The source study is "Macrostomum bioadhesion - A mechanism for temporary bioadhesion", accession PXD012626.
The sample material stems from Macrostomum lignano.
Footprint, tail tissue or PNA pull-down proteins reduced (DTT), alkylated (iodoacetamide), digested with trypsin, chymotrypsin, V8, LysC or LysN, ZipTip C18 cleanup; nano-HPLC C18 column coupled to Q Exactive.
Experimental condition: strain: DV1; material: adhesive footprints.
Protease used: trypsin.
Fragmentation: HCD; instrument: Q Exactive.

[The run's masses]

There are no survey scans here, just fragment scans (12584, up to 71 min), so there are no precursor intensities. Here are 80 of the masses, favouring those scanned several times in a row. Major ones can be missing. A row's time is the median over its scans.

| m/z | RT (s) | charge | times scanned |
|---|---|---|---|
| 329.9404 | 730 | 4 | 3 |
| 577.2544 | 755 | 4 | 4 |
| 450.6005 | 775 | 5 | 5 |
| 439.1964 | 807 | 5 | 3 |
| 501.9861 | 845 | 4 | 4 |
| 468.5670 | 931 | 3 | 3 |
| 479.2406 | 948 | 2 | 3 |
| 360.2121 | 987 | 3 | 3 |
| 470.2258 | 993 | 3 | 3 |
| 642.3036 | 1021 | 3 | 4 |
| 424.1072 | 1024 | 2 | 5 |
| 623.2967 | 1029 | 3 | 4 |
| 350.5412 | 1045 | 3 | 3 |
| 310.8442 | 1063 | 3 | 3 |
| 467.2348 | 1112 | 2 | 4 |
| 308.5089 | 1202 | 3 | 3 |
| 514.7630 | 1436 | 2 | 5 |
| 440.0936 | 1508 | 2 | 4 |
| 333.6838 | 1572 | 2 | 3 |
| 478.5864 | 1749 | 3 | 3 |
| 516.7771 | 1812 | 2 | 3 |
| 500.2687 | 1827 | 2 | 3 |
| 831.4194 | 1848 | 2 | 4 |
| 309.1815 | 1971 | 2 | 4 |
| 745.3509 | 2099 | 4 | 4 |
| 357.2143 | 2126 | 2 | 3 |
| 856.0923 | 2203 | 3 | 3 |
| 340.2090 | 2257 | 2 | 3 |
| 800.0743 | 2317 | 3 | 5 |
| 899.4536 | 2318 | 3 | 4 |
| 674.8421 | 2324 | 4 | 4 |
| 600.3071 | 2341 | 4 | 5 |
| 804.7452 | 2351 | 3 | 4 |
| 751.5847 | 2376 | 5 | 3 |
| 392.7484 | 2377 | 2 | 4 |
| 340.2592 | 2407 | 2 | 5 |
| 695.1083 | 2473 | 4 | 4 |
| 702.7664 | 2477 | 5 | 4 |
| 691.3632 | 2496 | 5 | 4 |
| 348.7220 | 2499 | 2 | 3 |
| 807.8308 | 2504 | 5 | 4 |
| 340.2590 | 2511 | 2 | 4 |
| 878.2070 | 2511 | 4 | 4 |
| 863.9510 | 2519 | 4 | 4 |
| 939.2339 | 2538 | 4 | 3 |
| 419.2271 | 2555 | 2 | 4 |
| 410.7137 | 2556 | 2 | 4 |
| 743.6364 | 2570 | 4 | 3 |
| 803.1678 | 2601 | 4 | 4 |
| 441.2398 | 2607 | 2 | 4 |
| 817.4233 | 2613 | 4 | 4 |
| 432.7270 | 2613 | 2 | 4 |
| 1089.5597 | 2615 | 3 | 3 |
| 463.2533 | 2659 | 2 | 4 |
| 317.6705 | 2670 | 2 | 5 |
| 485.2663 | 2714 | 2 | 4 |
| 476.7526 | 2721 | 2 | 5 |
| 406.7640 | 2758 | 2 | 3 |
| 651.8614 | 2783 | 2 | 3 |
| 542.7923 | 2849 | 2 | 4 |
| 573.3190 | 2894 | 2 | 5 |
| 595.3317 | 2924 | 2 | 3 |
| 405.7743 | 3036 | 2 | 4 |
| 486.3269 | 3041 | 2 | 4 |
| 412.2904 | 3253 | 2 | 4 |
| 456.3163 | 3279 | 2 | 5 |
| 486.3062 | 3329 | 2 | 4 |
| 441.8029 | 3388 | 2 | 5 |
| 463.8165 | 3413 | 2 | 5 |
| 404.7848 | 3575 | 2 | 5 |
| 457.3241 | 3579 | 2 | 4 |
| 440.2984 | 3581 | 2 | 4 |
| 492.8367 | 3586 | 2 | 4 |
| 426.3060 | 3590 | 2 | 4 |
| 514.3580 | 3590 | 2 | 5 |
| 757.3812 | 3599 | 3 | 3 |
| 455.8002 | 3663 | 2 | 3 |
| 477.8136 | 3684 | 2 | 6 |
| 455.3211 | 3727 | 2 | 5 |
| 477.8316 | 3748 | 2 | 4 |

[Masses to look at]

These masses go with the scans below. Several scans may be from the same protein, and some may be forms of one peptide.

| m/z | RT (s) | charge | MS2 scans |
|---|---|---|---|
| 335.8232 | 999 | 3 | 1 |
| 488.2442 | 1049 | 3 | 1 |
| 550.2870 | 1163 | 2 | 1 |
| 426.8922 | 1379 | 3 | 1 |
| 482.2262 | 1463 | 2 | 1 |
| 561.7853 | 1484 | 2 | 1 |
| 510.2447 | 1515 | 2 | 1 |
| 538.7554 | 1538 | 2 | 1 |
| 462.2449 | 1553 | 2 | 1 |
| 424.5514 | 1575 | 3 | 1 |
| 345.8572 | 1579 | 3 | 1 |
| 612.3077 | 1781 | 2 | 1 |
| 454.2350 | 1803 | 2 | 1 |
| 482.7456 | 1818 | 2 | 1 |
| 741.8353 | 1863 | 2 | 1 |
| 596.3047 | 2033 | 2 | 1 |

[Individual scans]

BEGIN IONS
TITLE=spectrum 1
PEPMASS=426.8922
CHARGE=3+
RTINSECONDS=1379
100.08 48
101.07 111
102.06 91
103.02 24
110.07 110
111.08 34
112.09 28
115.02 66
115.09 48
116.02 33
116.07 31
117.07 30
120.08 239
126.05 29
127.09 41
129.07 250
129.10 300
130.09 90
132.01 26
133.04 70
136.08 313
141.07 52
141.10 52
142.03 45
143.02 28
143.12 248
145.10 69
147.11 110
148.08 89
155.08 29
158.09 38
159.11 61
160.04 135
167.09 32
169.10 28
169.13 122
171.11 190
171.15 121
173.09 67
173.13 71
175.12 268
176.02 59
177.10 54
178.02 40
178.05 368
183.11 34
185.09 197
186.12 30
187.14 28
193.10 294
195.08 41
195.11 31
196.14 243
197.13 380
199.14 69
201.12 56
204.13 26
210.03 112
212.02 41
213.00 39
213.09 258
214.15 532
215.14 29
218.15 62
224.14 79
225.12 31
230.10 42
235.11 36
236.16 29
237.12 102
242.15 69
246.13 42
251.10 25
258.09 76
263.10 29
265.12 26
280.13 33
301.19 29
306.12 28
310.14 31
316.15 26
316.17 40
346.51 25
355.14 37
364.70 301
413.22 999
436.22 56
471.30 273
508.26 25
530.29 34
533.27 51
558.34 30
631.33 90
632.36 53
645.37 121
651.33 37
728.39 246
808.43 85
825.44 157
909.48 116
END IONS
ID: QIPDPPC(cam)PAKR
Conf.: confident
Explained peaks: 101.07 a1; 112.09 immonium R-NH3; 133.04 immonium C(cam); 158.09 y1-NH3; 175.12 y1; 214.15 a2; 224.14 b2-H2O; 225.12 b2-NH3; 236.16 y4^2; 242.15 b2; 310.14 internal-PDP; 316.17 y5^2; 346.51 y9^3; 355.14 internal-PPC(cam); 364.70 y6^2; 413.22 y7^2; 436.22 b4-H2O; 471.30 y4; 533.27 b5-H2O; 631.33 y5; 651.33 internal-PPC(cam)PAK; 728.39 y6; 825.44 y7

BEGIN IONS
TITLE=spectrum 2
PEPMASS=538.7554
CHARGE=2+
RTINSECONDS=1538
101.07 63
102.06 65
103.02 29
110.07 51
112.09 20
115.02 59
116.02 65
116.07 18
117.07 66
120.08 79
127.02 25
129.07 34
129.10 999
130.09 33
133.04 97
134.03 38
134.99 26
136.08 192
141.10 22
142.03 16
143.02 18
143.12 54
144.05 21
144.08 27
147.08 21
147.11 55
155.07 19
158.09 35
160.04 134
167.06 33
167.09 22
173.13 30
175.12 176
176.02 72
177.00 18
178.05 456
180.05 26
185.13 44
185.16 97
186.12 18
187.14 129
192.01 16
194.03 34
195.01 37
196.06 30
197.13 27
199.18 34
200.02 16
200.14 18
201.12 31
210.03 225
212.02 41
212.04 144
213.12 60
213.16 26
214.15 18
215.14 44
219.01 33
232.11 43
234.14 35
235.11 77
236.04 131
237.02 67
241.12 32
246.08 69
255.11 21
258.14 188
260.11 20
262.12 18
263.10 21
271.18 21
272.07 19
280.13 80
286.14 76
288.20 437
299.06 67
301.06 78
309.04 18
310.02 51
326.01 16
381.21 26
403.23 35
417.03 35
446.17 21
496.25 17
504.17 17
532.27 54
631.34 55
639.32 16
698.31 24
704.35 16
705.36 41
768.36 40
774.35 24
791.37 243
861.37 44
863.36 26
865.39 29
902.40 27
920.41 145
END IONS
ID: (cam)-VEC(cam)VEDIR
Conf.: fairly confident
Explained peaks: 102.06 immonium E; 112.09 immonium R-NH3; 129.10 a1; 133.04 immonium C(cam); 158.09 y1-NH3; 175.12 y1; 258.14 a2; 271.18 y2-NH3; 286.14 b2; 288.20 y2; 403.23 y3; 446.17 b3; 504.17 internal-C(cam)VED; 532.27 y4; 631.34 y5; 774.35 y6-NH3; 791.37 y6; 902.40 b7; 920.41 y7

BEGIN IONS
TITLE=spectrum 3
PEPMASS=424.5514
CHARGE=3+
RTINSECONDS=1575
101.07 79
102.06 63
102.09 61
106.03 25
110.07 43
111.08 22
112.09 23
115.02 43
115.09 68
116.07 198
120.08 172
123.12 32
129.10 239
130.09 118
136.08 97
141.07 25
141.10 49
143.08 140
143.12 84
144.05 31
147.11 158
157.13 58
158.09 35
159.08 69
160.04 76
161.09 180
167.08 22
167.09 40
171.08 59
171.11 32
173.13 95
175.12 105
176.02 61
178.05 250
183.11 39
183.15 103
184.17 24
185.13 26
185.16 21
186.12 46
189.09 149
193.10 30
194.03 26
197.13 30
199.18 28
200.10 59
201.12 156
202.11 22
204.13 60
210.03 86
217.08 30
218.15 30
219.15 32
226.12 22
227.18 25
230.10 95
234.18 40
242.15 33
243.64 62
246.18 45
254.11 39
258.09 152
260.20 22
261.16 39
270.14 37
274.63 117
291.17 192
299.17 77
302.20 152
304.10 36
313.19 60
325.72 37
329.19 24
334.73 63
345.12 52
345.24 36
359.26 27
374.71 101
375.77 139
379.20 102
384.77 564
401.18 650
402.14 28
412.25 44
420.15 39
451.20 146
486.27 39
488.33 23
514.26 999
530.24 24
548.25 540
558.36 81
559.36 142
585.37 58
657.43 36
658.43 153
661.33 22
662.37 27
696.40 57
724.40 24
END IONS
ID: REDIPIPC(cam)SGK
Conf.: confident
Explained peaks: 102.06 immonium E; 112.09 immonium R-NH3; 129.10 y1-H2O; 130.09 y1-NH3; 147.11 y1; 186.12 y2-H2O; 204.13 y2; 274.63 y5^2; 291.17 y3; 345.12 internal-PC(cam)S; 401.18 b3; 402.14 internal-PC(cam)SG; 451.20 y4; 486.27 a4; 514.26 b4; 530.24 y5-H2O; 548.25 y5; 661.33 y6; 696.40 a6; 724.40 b6

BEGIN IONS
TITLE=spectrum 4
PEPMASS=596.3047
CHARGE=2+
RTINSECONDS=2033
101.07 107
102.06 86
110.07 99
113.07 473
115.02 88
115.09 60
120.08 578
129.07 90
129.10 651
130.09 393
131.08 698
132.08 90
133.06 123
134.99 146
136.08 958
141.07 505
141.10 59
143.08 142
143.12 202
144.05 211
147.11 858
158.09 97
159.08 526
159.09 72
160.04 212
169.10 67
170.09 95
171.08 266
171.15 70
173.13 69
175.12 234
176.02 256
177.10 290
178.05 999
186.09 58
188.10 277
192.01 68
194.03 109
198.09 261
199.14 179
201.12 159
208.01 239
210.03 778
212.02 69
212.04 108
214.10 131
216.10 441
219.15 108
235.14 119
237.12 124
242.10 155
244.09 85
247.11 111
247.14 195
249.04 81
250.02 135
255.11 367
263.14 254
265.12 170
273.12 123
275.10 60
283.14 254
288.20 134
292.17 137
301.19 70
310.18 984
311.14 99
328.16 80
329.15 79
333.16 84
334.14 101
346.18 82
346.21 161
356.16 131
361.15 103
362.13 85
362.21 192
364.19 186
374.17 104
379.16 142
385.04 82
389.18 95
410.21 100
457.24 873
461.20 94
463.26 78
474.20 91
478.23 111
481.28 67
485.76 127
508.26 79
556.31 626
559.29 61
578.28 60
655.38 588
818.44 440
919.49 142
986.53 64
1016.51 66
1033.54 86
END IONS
ID: GTNTYVVFYK
Conf.: confident
Explained peaks: 120.08 immonium F; 129.10 y1-H2O; 130.09 y1-NH3; 131.08 a2; 136.08 immonium Y; 141.07 b2-H2O; 147.11 y1; 159.08 b2; 171.15 internal-VV-CO; 188.10 internal-TN-CO; 198.09 internal-TN-H2O; 199.14 internal-VV; 216.10 internal-TN; 219.15 internal-VF-CO; 235.14 internal-YV-CO; 237.12 internal-TY-CO; 247.11 internal-TY-H2O; 247.14 internal-VF; 255.11 b3-H2O; 263.14 internal-YV; 265.12 internal-TY; 273.12 b3; 283.14 internal-FY-CO; 292.17 y2-H2O; 310.18 y2; 311.14 internal-FY; 346.18 internal-TYV-H2O; 346.21 internal-VVF; 356.16 b4-H2O; 361.15 internal-NTY-H2O; 362.21 internal-YVV; 364.19 internal-TYV; 374.17 b4; 379.16 internal-NTY; 410.21 internal-VFY; 457.24 y3; 463.26 internal-TYVV; 478.23 internal-NTYV; 508.26 y8-H2O^2; 556.31 y4; 655.38 y5; 818.44 y6; 919.49 y7; 1016.51 y8-NH3; 1033.54 y8

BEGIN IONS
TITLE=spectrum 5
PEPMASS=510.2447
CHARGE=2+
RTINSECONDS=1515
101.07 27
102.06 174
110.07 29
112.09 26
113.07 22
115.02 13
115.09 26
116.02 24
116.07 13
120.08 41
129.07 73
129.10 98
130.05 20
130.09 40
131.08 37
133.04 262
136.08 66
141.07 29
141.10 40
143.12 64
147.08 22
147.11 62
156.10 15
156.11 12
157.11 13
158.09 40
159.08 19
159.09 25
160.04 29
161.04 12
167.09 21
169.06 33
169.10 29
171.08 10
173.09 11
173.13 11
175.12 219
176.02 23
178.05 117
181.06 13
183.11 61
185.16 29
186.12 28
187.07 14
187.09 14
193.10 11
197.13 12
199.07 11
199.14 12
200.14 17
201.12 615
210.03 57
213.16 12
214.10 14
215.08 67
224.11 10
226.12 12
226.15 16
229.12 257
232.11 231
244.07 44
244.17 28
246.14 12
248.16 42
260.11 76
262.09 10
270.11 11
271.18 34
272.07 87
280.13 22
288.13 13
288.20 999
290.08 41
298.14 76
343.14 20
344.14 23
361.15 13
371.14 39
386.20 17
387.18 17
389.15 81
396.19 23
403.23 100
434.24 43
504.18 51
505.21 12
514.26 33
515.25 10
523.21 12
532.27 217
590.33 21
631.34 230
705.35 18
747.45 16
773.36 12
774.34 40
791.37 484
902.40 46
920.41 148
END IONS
Against scan 2, this peptide measures about 57.02 Da lighter. Shared peaks include scan 2's y1, y2, y3, y4, y5, y6 and y7. Shifted by that mass: scan 2's b2 to 229.12, b3 to 389.15.
ID: VEC(cam)VEDIR
Conf.: confident
Explained peaks: 102.06 immonium E; 112.09 immonium R-NH3; 133.04 immonium C(cam); 157.11 y1-H2O; 158.09 y1-NH3; 175.12 y1; 201.12 a2; 229.12 b2; 232.11 internal-C(cam)V-CO; 260.11 internal-C(cam)V; 262.09 internal-EC(cam)-CO; 271.18 y2-NH3; 272.07 internal-EC(cam)-H2O; 288.20 y2; 290.08 internal-EC(cam); 344.14 internal-VED; 361.15 a3; 371.14 b3-H2O; 386.20 y3-NH3; 387.18 y6-H2O^2; 389.15 b3; 396.19 y6^2; 403.23 y3; 504.18 internal-C(cam)VED; 514.26 y4-H2O; 515.25 y4-NH3; 532.27 y4; 631.34 y5; 773.36 y6-H2O; 774.34 y6-NH3; 791.37 y6; 902.40 y7-H2O; 920.41 y7

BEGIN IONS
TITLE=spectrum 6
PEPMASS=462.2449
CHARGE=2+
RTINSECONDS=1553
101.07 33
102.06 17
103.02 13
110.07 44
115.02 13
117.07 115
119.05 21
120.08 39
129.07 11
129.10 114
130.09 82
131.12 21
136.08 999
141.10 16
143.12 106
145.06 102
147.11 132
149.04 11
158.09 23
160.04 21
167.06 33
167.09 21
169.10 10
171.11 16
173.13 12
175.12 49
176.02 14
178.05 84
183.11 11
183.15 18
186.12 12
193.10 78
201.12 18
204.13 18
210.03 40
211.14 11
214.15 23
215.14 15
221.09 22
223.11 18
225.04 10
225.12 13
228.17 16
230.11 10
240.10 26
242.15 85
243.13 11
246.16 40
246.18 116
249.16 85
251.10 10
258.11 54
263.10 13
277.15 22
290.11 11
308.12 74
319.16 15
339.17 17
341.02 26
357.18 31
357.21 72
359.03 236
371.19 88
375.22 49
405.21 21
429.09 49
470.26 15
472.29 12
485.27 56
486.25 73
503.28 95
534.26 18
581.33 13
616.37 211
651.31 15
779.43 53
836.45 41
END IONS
ID: SGYLQEVK
Conf.: confident
Explained peaks: 101.07 immonium Q; 102.06 immonium E; 117.07 a2; 129.10 y1-H2O; 130.09 y1-NH3; 136.08 immonium Y; 145.06 b2; 147.11 y1; 193.10 internal-GY-CO; 214.15 internal-LQ-CO; 221.09 internal-GY; 228.17 y2-H2O; 230.11 internal-QE-CO; 240.10 internal-QE-H2O; 242.15 internal-LQ; 246.18 y2; 249.16 internal-YL-CO; 258.11 internal-QE; 277.15 internal-YL; 290.11 b3-H2O; 308.12 b3; 339.17 internal-QEV-H2O; 357.18 internal-QEV; 357.21 y3-H2O; 371.19 internal-LQE; 375.22 y3; 405.21 internal-YLQ; 470.26 internal-LQEV; 485.27 y4-H2O; 486.25 y4-NH3; 503.28 y4; 534.26 internal-YLQE; 616.37 y5; 779.43 y6; 836.45 y7

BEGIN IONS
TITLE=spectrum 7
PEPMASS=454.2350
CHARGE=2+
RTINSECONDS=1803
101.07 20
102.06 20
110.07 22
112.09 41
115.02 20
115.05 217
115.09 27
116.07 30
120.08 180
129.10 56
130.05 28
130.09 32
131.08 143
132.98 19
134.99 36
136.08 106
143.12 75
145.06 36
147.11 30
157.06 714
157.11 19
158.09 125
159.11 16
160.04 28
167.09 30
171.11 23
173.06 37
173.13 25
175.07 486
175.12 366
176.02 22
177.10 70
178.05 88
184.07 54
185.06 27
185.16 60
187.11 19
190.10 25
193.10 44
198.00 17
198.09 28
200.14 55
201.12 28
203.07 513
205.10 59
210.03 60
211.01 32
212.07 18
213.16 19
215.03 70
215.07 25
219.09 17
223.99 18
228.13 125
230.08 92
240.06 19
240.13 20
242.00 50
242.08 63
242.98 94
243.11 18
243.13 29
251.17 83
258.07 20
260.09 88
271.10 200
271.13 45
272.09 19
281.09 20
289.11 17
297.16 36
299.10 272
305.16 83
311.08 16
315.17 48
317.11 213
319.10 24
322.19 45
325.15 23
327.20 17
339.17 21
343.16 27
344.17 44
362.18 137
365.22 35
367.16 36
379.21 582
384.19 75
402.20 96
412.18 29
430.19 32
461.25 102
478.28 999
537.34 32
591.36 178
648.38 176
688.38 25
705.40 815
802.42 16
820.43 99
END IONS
ID: SDGGIVGFR
Conf.: confident
Explained peaks: 112.09 immonium R-NH3; 115.05 internal-GG; 120.08 immonium F; 143.12 internal-GI-CO; 145.06 internal-DG-CO; 157.11 y1-H2O; 158.09 y1-NH3; 171.11 internal-GI; 173.06 internal-DG; 175.07 a2; 175.12 y1; 177.10 internal-GF-CO; 185.06 b2-H2O; 185.16 internal-IV-CO; 203.07 b2; 205.10 internal-GF; 213.16 internal-IV; 228.13 internal-GGI; 230.08 internal-DGG; 242.08 b3-H2O; 260.09 b3; 289.11 a4; 299.10 b4-H2O; 305.16 y2-NH3; 317.11 b4; 322.19 y2; 327.20 internal-GGIV; 343.16 internal-DGGI; 362.18 y3-NH3; 379.21 y3; 402.20 a5; 412.18 b5-H2O; 430.19 b5; 461.25 y4-NH3; 478.28 y4; 591.36 y5; 648.38 y6; 688.38 y7-NH3; 705.40 y7; 802.42 y8-H2O; 820.43 y8

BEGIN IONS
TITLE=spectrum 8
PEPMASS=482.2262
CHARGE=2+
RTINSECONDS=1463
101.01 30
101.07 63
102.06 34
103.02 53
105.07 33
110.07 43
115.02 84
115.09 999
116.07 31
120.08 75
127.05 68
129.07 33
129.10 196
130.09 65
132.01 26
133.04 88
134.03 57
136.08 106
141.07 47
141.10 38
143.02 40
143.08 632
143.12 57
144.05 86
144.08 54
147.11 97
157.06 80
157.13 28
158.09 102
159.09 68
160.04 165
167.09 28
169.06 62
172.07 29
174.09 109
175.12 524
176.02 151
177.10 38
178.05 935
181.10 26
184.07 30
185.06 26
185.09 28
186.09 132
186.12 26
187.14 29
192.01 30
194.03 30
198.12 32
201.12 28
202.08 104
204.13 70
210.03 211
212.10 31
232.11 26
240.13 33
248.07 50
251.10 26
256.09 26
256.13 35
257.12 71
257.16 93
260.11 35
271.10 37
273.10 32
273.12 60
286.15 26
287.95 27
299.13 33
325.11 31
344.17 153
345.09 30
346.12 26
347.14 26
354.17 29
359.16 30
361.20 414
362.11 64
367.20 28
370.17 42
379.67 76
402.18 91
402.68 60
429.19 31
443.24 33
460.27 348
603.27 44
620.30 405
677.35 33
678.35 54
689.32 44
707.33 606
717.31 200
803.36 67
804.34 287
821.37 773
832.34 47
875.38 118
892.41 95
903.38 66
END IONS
ID: AANSC(cam)VWR
Conf.: confident
Explained peaks: 115.09 a2; 133.04 immonium C(cam); 143.08 b2; 158.09 y1-NH3; 159.09 immonium W; 174.09 internal-NS-CO; 175.12 y1; 184.07 internal-NS-H2O; 186.09 internal-AN; 202.08 internal-NS; 232.11 internal-C(cam)V-CO; 248.07 internal-SC(cam); 257.12 b3; 260.11 internal-C(cam)V; 273.12 internal-ANS; 286.15 internal-VW; 344.17 y2-NH3; 347.14 internal-SC(cam)V; 354.17 y5^2; 361.20 y2; 362.11 internal-NSC(cam); 402.18 y6-H2O^2; 402.68 y6-NH3^2; 443.24 y3-NH3; 460.27 y3; 603.27 y4-NH3; 620.30 y4; 689.32 y5-H2O; 707.33 y5; 803.36 y6-H2O; 804.34 y6-NH3; 821.37 y6; 875.38 y7-NH3; 892.41 y7

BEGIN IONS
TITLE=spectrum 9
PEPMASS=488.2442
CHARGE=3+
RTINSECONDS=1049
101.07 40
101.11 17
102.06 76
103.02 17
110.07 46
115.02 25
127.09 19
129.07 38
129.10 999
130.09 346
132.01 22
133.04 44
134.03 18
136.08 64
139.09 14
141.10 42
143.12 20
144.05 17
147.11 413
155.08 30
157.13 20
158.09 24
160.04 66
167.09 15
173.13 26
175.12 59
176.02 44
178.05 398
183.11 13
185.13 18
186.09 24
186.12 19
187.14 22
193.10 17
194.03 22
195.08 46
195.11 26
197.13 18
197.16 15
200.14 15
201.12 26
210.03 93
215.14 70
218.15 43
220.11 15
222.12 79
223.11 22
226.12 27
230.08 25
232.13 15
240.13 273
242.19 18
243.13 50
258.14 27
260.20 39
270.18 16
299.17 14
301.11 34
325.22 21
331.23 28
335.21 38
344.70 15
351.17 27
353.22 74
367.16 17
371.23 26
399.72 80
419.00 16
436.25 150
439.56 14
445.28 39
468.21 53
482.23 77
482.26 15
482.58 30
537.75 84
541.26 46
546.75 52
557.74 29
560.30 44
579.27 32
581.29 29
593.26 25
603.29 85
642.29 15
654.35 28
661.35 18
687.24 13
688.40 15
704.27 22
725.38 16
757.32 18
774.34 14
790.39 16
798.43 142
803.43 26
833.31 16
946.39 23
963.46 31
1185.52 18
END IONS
ID: EKIEC(cam)DKDNAIK
Conf.: confident
Explained peaks: 101.11 immonium K; 102.06 a1; 129.10 y1-H2O; 130.09 y1-NH3; 133.04 immonium C(cam); 147.11 y1; 240.13 b2-H2O; 242.19 y2-H2O; 258.14 b2; 260.20 y2; 299.17 internal-NAI; 301.11 internal-DNA; 331.23 y3; 344.70 y6^2; 353.22 b3-H2O; 371.23 b3; 445.28 y4; 482.23 y8^2; 482.26 b4-H2O; 537.75 y9-H2O^2; 546.75 y9^2; 557.74 b9-H2O^2; 560.30 y5; 593.26 b10-H2O^2; 603.29 y10^2; 642.29 b5-H2O; 688.40 y6; 757.32 b6-H2O; 803.43 y7; 963.46 y8; 1185.52 b10-H2O

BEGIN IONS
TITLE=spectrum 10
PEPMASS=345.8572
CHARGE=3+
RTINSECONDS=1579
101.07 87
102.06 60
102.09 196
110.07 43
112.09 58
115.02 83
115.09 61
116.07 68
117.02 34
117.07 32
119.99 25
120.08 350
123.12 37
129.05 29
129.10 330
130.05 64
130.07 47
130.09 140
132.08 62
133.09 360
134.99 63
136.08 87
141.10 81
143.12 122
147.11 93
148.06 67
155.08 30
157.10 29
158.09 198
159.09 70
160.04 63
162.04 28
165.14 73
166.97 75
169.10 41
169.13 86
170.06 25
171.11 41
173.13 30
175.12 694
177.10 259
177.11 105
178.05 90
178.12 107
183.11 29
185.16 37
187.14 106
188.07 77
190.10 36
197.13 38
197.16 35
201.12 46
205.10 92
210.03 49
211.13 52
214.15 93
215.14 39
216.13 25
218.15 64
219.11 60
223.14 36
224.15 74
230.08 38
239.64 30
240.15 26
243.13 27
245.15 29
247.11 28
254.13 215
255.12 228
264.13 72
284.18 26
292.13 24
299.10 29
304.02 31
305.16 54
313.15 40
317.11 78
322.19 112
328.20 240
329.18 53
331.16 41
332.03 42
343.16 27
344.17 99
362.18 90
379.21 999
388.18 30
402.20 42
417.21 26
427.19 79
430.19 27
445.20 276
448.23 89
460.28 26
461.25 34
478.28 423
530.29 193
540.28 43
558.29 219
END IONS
Relative to scan 7, the neutral mass is about 128.09 Da heavier. Recurring here: scan 7's y1, y2, y3 and y4. Shifted by that mass: that scan's b2 to 331.16 (b3 here), b3 to 388.18 (b4 here), b4 to 445.20 (b5 here), b5 to 558.29 (b6 here).
ID: KSDGGIVGFR
Conf.: confident
Explained peaks: 112.09 immonium R-NH3; 120.08 immonium F; 158.09 y1-NH3; 175.12 y1; 216.13 b2; 230.08 internal-DGG; 239.64 y4^2; 305.16 y2-NH3; 313.15 b3-H2O; 317.11 internal-SDGG; 322.19 y2; 329.18 b7^2; 331.16 b3; 343.16 internal-DGGI; 362.18 y3-NH3; 379.21 y3; 388.18 b4; 417.21 a5; 427.19 b5-H2O; 445.20 b5; 461.25 y4-NH3; 478.28 y4; 530.29 a6; 540.28 b6-H2O; 558.29 b6

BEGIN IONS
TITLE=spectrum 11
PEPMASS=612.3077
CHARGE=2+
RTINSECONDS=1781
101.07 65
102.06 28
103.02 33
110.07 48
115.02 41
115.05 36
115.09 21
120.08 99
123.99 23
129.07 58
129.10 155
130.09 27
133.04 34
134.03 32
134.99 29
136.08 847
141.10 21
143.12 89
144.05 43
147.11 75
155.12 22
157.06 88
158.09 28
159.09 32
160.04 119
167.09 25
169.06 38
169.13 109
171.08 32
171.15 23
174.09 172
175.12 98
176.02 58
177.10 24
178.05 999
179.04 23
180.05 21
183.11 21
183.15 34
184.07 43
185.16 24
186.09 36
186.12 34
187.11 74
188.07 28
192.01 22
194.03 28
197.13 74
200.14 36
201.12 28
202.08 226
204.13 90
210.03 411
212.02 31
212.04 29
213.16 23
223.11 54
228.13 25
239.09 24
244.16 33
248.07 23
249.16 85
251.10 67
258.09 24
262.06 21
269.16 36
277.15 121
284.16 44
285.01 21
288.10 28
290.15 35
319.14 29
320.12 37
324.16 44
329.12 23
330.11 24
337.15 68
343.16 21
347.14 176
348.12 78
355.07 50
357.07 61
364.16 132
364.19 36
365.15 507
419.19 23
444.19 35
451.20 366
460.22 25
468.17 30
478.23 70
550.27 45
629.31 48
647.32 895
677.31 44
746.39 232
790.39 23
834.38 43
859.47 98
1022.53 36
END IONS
ID: NSYLVPVSC(cam)GK
Conf.: confident
Explained peaks: 129.10 y1-H2O; 130.09 y1-NH3; 133.04 immonium C(cam); 136.08 immonium Y; 147.11 y1; 169.13 internal-VP-CO; 174.09 a2; 184.07 b2-H2O; 185.16 internal-LV-CO; 186.12 y2-H2O; 187.11 y2-NH3; 197.13 internal-VP; 202.08 b2; 204.13 y2; 213.16 internal-LV; 223.11 internal-SY-CO; 248.07 internal-SC(cam); 249.16 internal-YL-CO; 251.10 internal-SY; 277.15 internal-YL; 284.16 internal-PVS; 324.16 y6^2; 337.15 a3; 347.14 b3-H2O; 348.12 b3-NH3; 364.16 y3; 364.19 internal-SYL; 365.15 b3; 444.19 internal-PVSC(cam); 451.20 y4; 460.22 b4-H2O; 478.23 b4; 550.27 y5; 629.31 y6-H2O; 647.32 y6; 746.39 y7; 859.47 y8; 1022.53 y9

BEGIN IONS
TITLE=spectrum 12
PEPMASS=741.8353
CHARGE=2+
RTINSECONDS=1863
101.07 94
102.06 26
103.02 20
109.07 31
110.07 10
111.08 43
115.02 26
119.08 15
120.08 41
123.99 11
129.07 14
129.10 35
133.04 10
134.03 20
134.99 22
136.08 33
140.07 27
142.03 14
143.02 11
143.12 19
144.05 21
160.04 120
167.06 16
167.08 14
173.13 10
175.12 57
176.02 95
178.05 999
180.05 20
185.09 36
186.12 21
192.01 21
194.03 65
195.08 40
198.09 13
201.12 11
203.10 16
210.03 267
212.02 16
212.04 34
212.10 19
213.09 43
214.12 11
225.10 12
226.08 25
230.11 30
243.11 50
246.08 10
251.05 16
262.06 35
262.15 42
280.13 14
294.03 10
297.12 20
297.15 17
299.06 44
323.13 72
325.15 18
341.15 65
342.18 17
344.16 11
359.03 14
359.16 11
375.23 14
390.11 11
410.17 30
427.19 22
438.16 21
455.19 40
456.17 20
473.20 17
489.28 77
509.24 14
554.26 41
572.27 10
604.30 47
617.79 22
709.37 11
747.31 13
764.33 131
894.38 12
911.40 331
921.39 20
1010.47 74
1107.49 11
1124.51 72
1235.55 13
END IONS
ID: ETQNVFC(cam)DNLSR
Conf.: confident
Explained peaks: 101.07 immonium Q; 102.06 a1; 120.08 immonium F; 133.04 immonium C(cam); 175.12 y1; 203.10 a2; 213.09 b2-H2O; 262.15 y2; 341.15 b3-H2O; 342.18 internal-QNV; 344.16 internal-TQN; 359.16 b3; 375.23 y3; 390.11 internal-C(cam)DN; 455.19 b4-H2O; 456.17 b4-NH3; 473.20 b4; 489.28 y4; 554.26 b5-H2O; 572.27 b5; 604.30 y5; 617.79 y10-H2O^2; 747.31 y6-NH3; 764.33 y6; 894.38 y7-NH3; 911.40 y7; 1010.47 y8; 1107.49 y9-NH3; 1124.51 y9; 1235.55 y10-NH3

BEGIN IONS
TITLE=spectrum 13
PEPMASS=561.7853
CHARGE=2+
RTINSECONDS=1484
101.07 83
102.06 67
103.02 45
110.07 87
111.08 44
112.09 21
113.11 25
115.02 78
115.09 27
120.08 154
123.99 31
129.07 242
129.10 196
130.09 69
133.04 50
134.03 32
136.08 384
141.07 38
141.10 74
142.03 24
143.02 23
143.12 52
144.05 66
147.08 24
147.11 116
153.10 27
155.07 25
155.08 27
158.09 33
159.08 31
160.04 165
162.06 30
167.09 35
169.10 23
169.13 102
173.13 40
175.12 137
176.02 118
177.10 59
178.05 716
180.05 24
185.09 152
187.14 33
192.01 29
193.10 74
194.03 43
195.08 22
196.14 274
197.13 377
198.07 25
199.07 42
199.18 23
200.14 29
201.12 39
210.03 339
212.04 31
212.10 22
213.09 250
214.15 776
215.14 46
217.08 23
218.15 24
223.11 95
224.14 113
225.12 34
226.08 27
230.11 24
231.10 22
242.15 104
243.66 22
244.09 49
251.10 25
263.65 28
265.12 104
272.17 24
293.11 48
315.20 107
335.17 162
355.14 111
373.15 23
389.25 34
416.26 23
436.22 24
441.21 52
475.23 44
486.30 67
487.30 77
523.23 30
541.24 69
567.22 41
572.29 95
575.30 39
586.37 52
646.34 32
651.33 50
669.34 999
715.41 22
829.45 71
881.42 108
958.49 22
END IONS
Relative to scan 1, the neutral mass is about 156.10 Da lighter. Recurring here: scan 1's b2. Shifted by that mass, divided by the ion's charge: that scan's y4 to 315.20 (y3 here), y5 to 475.23 (y4 here), y6 to 572.29 (y5 here), y7 to 669.34 (y6 here), y7^2 to 335.17 (y6^2 here).
ID: QIPDPPC(cam)PAK
Conf.: confident
Explained peaks: 101.07 a1; 129.10 y1-H2O; 130.09 y1-NH3; 133.04 immonium C(cam); 147.11 y1; 200.14 y2-H2O; 201.12 y2-NH3; 214.15 a2; 218.15 y2; 224.14 b2-H2O; 225.12 b2-NH3; 242.15 b2; 315.20 y3; 335.17 y6^2; 355.14 internal-PPC(cam); 436.22 b4-H2O; 441.21 y8^2; 475.23 y4; 523.23 internal-PPC(cam)PA; 567.22 internal-PDPPC(cam); 572.29 y5; 669.34 y6; 881.42 y8

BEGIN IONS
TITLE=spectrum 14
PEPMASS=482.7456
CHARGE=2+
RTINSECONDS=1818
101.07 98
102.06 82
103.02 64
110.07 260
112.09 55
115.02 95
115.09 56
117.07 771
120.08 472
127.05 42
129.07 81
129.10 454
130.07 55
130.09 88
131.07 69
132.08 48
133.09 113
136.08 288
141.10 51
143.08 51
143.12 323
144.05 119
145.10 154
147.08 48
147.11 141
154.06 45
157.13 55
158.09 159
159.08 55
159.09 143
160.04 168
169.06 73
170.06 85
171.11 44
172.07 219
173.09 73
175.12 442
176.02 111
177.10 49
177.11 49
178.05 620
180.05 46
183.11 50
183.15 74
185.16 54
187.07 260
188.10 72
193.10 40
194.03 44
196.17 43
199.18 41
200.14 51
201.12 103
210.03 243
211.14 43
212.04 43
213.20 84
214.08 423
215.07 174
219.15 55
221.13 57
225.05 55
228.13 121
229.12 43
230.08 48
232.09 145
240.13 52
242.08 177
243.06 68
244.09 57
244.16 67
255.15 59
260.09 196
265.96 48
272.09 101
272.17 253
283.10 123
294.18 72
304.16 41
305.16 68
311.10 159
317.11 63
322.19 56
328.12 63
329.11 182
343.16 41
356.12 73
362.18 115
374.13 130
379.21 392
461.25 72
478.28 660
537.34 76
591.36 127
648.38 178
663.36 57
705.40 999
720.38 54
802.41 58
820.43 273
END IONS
Against scan 7, this peptide measures about 57.02 Da heavier. The peaks in common include scan 7's y1, y2, y3, y4, y5, y6, y7 and y8. Shifted by that mass: that scan's b2 to 260.09, b3 to 317.11, b4 to 374.13.
ID: (cam)-SDGGIVGFR
Conf.: fairly confident
Explained peaks: 112.09 immonium R-NH3; 117.07 a1; 120.08 immonium F; 158.09 y1-NH3; 175.12 y1; 228.13 internal-GGI; 230.08 internal-DGG; 232.09 a2; 242.08 b2-H2O; 260.09 b2; 305.16 y2-NH3; 317.11 b3; 322.19 y2; 343.16 internal-DGGI; 356.12 b4-H2O; 362.18 y3-NH3; 374.13 b4; 379.21 y3; 461.25 y4-NH3; 478.28 y4; 591.36 y5; 648.38 y6; 705.40 y7; 802.41 y8-H2O; 820.43 y8

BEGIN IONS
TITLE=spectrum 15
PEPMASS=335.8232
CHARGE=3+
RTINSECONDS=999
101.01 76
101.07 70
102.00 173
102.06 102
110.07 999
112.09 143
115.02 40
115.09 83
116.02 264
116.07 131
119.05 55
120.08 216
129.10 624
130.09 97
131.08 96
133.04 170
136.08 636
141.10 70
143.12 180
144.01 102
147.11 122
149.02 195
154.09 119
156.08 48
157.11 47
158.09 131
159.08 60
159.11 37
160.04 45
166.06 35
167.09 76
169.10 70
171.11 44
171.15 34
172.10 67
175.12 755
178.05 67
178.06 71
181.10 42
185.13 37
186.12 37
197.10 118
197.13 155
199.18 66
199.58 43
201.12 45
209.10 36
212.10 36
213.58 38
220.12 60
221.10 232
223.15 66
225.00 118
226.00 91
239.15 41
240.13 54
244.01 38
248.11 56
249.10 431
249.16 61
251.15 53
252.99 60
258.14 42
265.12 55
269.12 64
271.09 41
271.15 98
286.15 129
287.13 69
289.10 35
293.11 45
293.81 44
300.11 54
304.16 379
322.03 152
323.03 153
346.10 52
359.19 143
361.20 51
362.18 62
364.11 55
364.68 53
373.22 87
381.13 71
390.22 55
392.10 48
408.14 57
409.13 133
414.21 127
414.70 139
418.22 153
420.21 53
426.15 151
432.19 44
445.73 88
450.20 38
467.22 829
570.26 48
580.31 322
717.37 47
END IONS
ID: C(cam)QHIYER
Conf.: fairly confident
Explained peaks: 101.07 immonium Q; 102.06 immonium E; 110.07 immonium H; 112.09 immonium R-NH3; 133.04 a1; 136.08 immonium Y; 157.11 y1-H2O; 158.09 y1-NH3; 175.12 y1; 213.58 b3^2; 223.15 internal-HI-CO; 251.15 internal-HI; 265.12 internal-YE-CO; 271.09 b2-H2O; 286.15 y2-H2O; 287.13 y2-NH3; 289.10 b2; 293.11 internal-YE; 304.16 y2; 359.19 y5^2; 408.14 b3-H2O; 409.13 b3-NH3; 414.21 y6-H2O^2; 414.70 y6-NH3^2; 426.15 b3; 450.20 y3-NH3; 467.22 y3; 580.31 y4; 717.37 y5

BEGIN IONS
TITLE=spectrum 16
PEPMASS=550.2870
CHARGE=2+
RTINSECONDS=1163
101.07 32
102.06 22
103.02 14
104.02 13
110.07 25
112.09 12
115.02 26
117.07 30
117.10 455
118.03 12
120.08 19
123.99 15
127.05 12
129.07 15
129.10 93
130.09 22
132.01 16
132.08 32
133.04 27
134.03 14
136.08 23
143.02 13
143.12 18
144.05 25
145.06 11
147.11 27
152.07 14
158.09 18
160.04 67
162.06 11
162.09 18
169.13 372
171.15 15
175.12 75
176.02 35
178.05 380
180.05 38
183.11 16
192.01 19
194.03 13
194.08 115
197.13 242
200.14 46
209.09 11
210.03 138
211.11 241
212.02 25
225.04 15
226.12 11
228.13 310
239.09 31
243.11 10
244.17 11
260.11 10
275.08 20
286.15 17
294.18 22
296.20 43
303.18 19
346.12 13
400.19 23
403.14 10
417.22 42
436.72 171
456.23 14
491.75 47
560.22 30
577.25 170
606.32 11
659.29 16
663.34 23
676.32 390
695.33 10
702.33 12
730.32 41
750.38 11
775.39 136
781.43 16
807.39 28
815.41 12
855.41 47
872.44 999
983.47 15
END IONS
ID: VQPVVC(cam)NQR
Conf.: confident
Explained peaks: 101.07 immonium Q; 112.09 immonium R-NH3; 133.04 immonium C(cam); 158.09 y1-NH3; 169.13 internal-PV-CO; 175.12 y1; 197.13 internal-PV; 200.14 a2; 211.11 b2-NH3; 226.12 internal-QP; 228.13 b2; 243.11 internal-NQ; 260.11 internal-VC(cam); 275.08 internal-C(cam)N; 286.15 y2-NH3; 296.20 internal-PVV; 303.18 y2; 400.19 y3-NH3; 403.14 internal-C(cam)NQ; 417.22 y3; 436.72 y7^2; 456.23 internal-PVVC(cam); 560.22 y4-NH3; 577.25 y4; 659.29 y5-NH3; 676.32 y5; 775.39 y6; 855.41 y7-NH3; 872.44 y7; 983.47 y8-NH3

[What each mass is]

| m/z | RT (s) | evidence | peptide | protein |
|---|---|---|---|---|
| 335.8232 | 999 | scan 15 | C(cam)QHIYER | VWFA domain-containing protein (A0A1I8G8D6) |
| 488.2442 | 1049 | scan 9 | EKIEC(cam)DKDNAIK | VWFA domain-containing protein (A0A1I8G8D6) |
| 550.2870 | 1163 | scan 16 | VQPVVC(cam)NQR | VWFA domain-containing protein (A0A1I8G8D6) |
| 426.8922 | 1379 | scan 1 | QIPDPPC(cam)PAKR | VWFA domain-containing protein (A0A1I8G8D6) |
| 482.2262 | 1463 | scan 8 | AANSC(cam)VWR | VWFA domain-containing protein (A0A1I8G8D6) |
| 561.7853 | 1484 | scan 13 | QIPDPPC(cam)PAK | VWFA domain-containing protein (A0A1I8G8D6) |
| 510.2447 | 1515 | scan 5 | VEC(cam)VEDIR | VWFA domain-containing protein (A0A1I8G8D6) |
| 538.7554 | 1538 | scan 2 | (cam)-VEC(cam)VEDIR | VWFA domain-containing protein (A0A1I8G8D6) |
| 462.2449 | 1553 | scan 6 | SGYLQEVK | VWFA domain-containing protein (A0A1I8G8D6) |
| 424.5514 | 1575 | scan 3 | REDIPIPC(cam)SGK | VWFA domain-containing protein (A0A1I8G8D6) |
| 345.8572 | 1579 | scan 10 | KSDGGIVGFR | VWFA domain-containing protein (A0A1I8G8D6) |
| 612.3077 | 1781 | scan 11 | NSYLVPVSC(cam)GK | VWFA domain-containing protein (A0A1I8G8D6) |
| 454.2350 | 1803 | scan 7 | SDGGIVGFR | VWFA domain-containing protein (A0A1I8G8D6) |
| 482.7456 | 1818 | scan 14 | (cam)-SDGGIVGFR | VWFA domain-containing protein (A0A1I8G8D6) |
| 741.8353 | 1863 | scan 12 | ETQNVFC(cam)DNLSR | VWFA domain-containing protein (A0A1I8G8D6) |
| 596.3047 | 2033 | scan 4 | GTNTYVVFYK | VWFA domain-containing protein (A0A1I8G8D6) |

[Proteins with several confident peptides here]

- Scans 1, 2, 3, 4, 5, 6, 7, 8, 9, 10, 11, 12, 13, 14, 15 and 16: 14 peptides of VWFA domain-containing protein (A0A1I8G8D6). These scans cover residues 1925-1935, 1948-1957, 2011-2018, 2116-2123, 2246-2252, 2265-2275, 2352-2361, 2391-2401, 2526-2537, 2563-2574, 2746-2754 and 2769-2776 of its 6131 residues.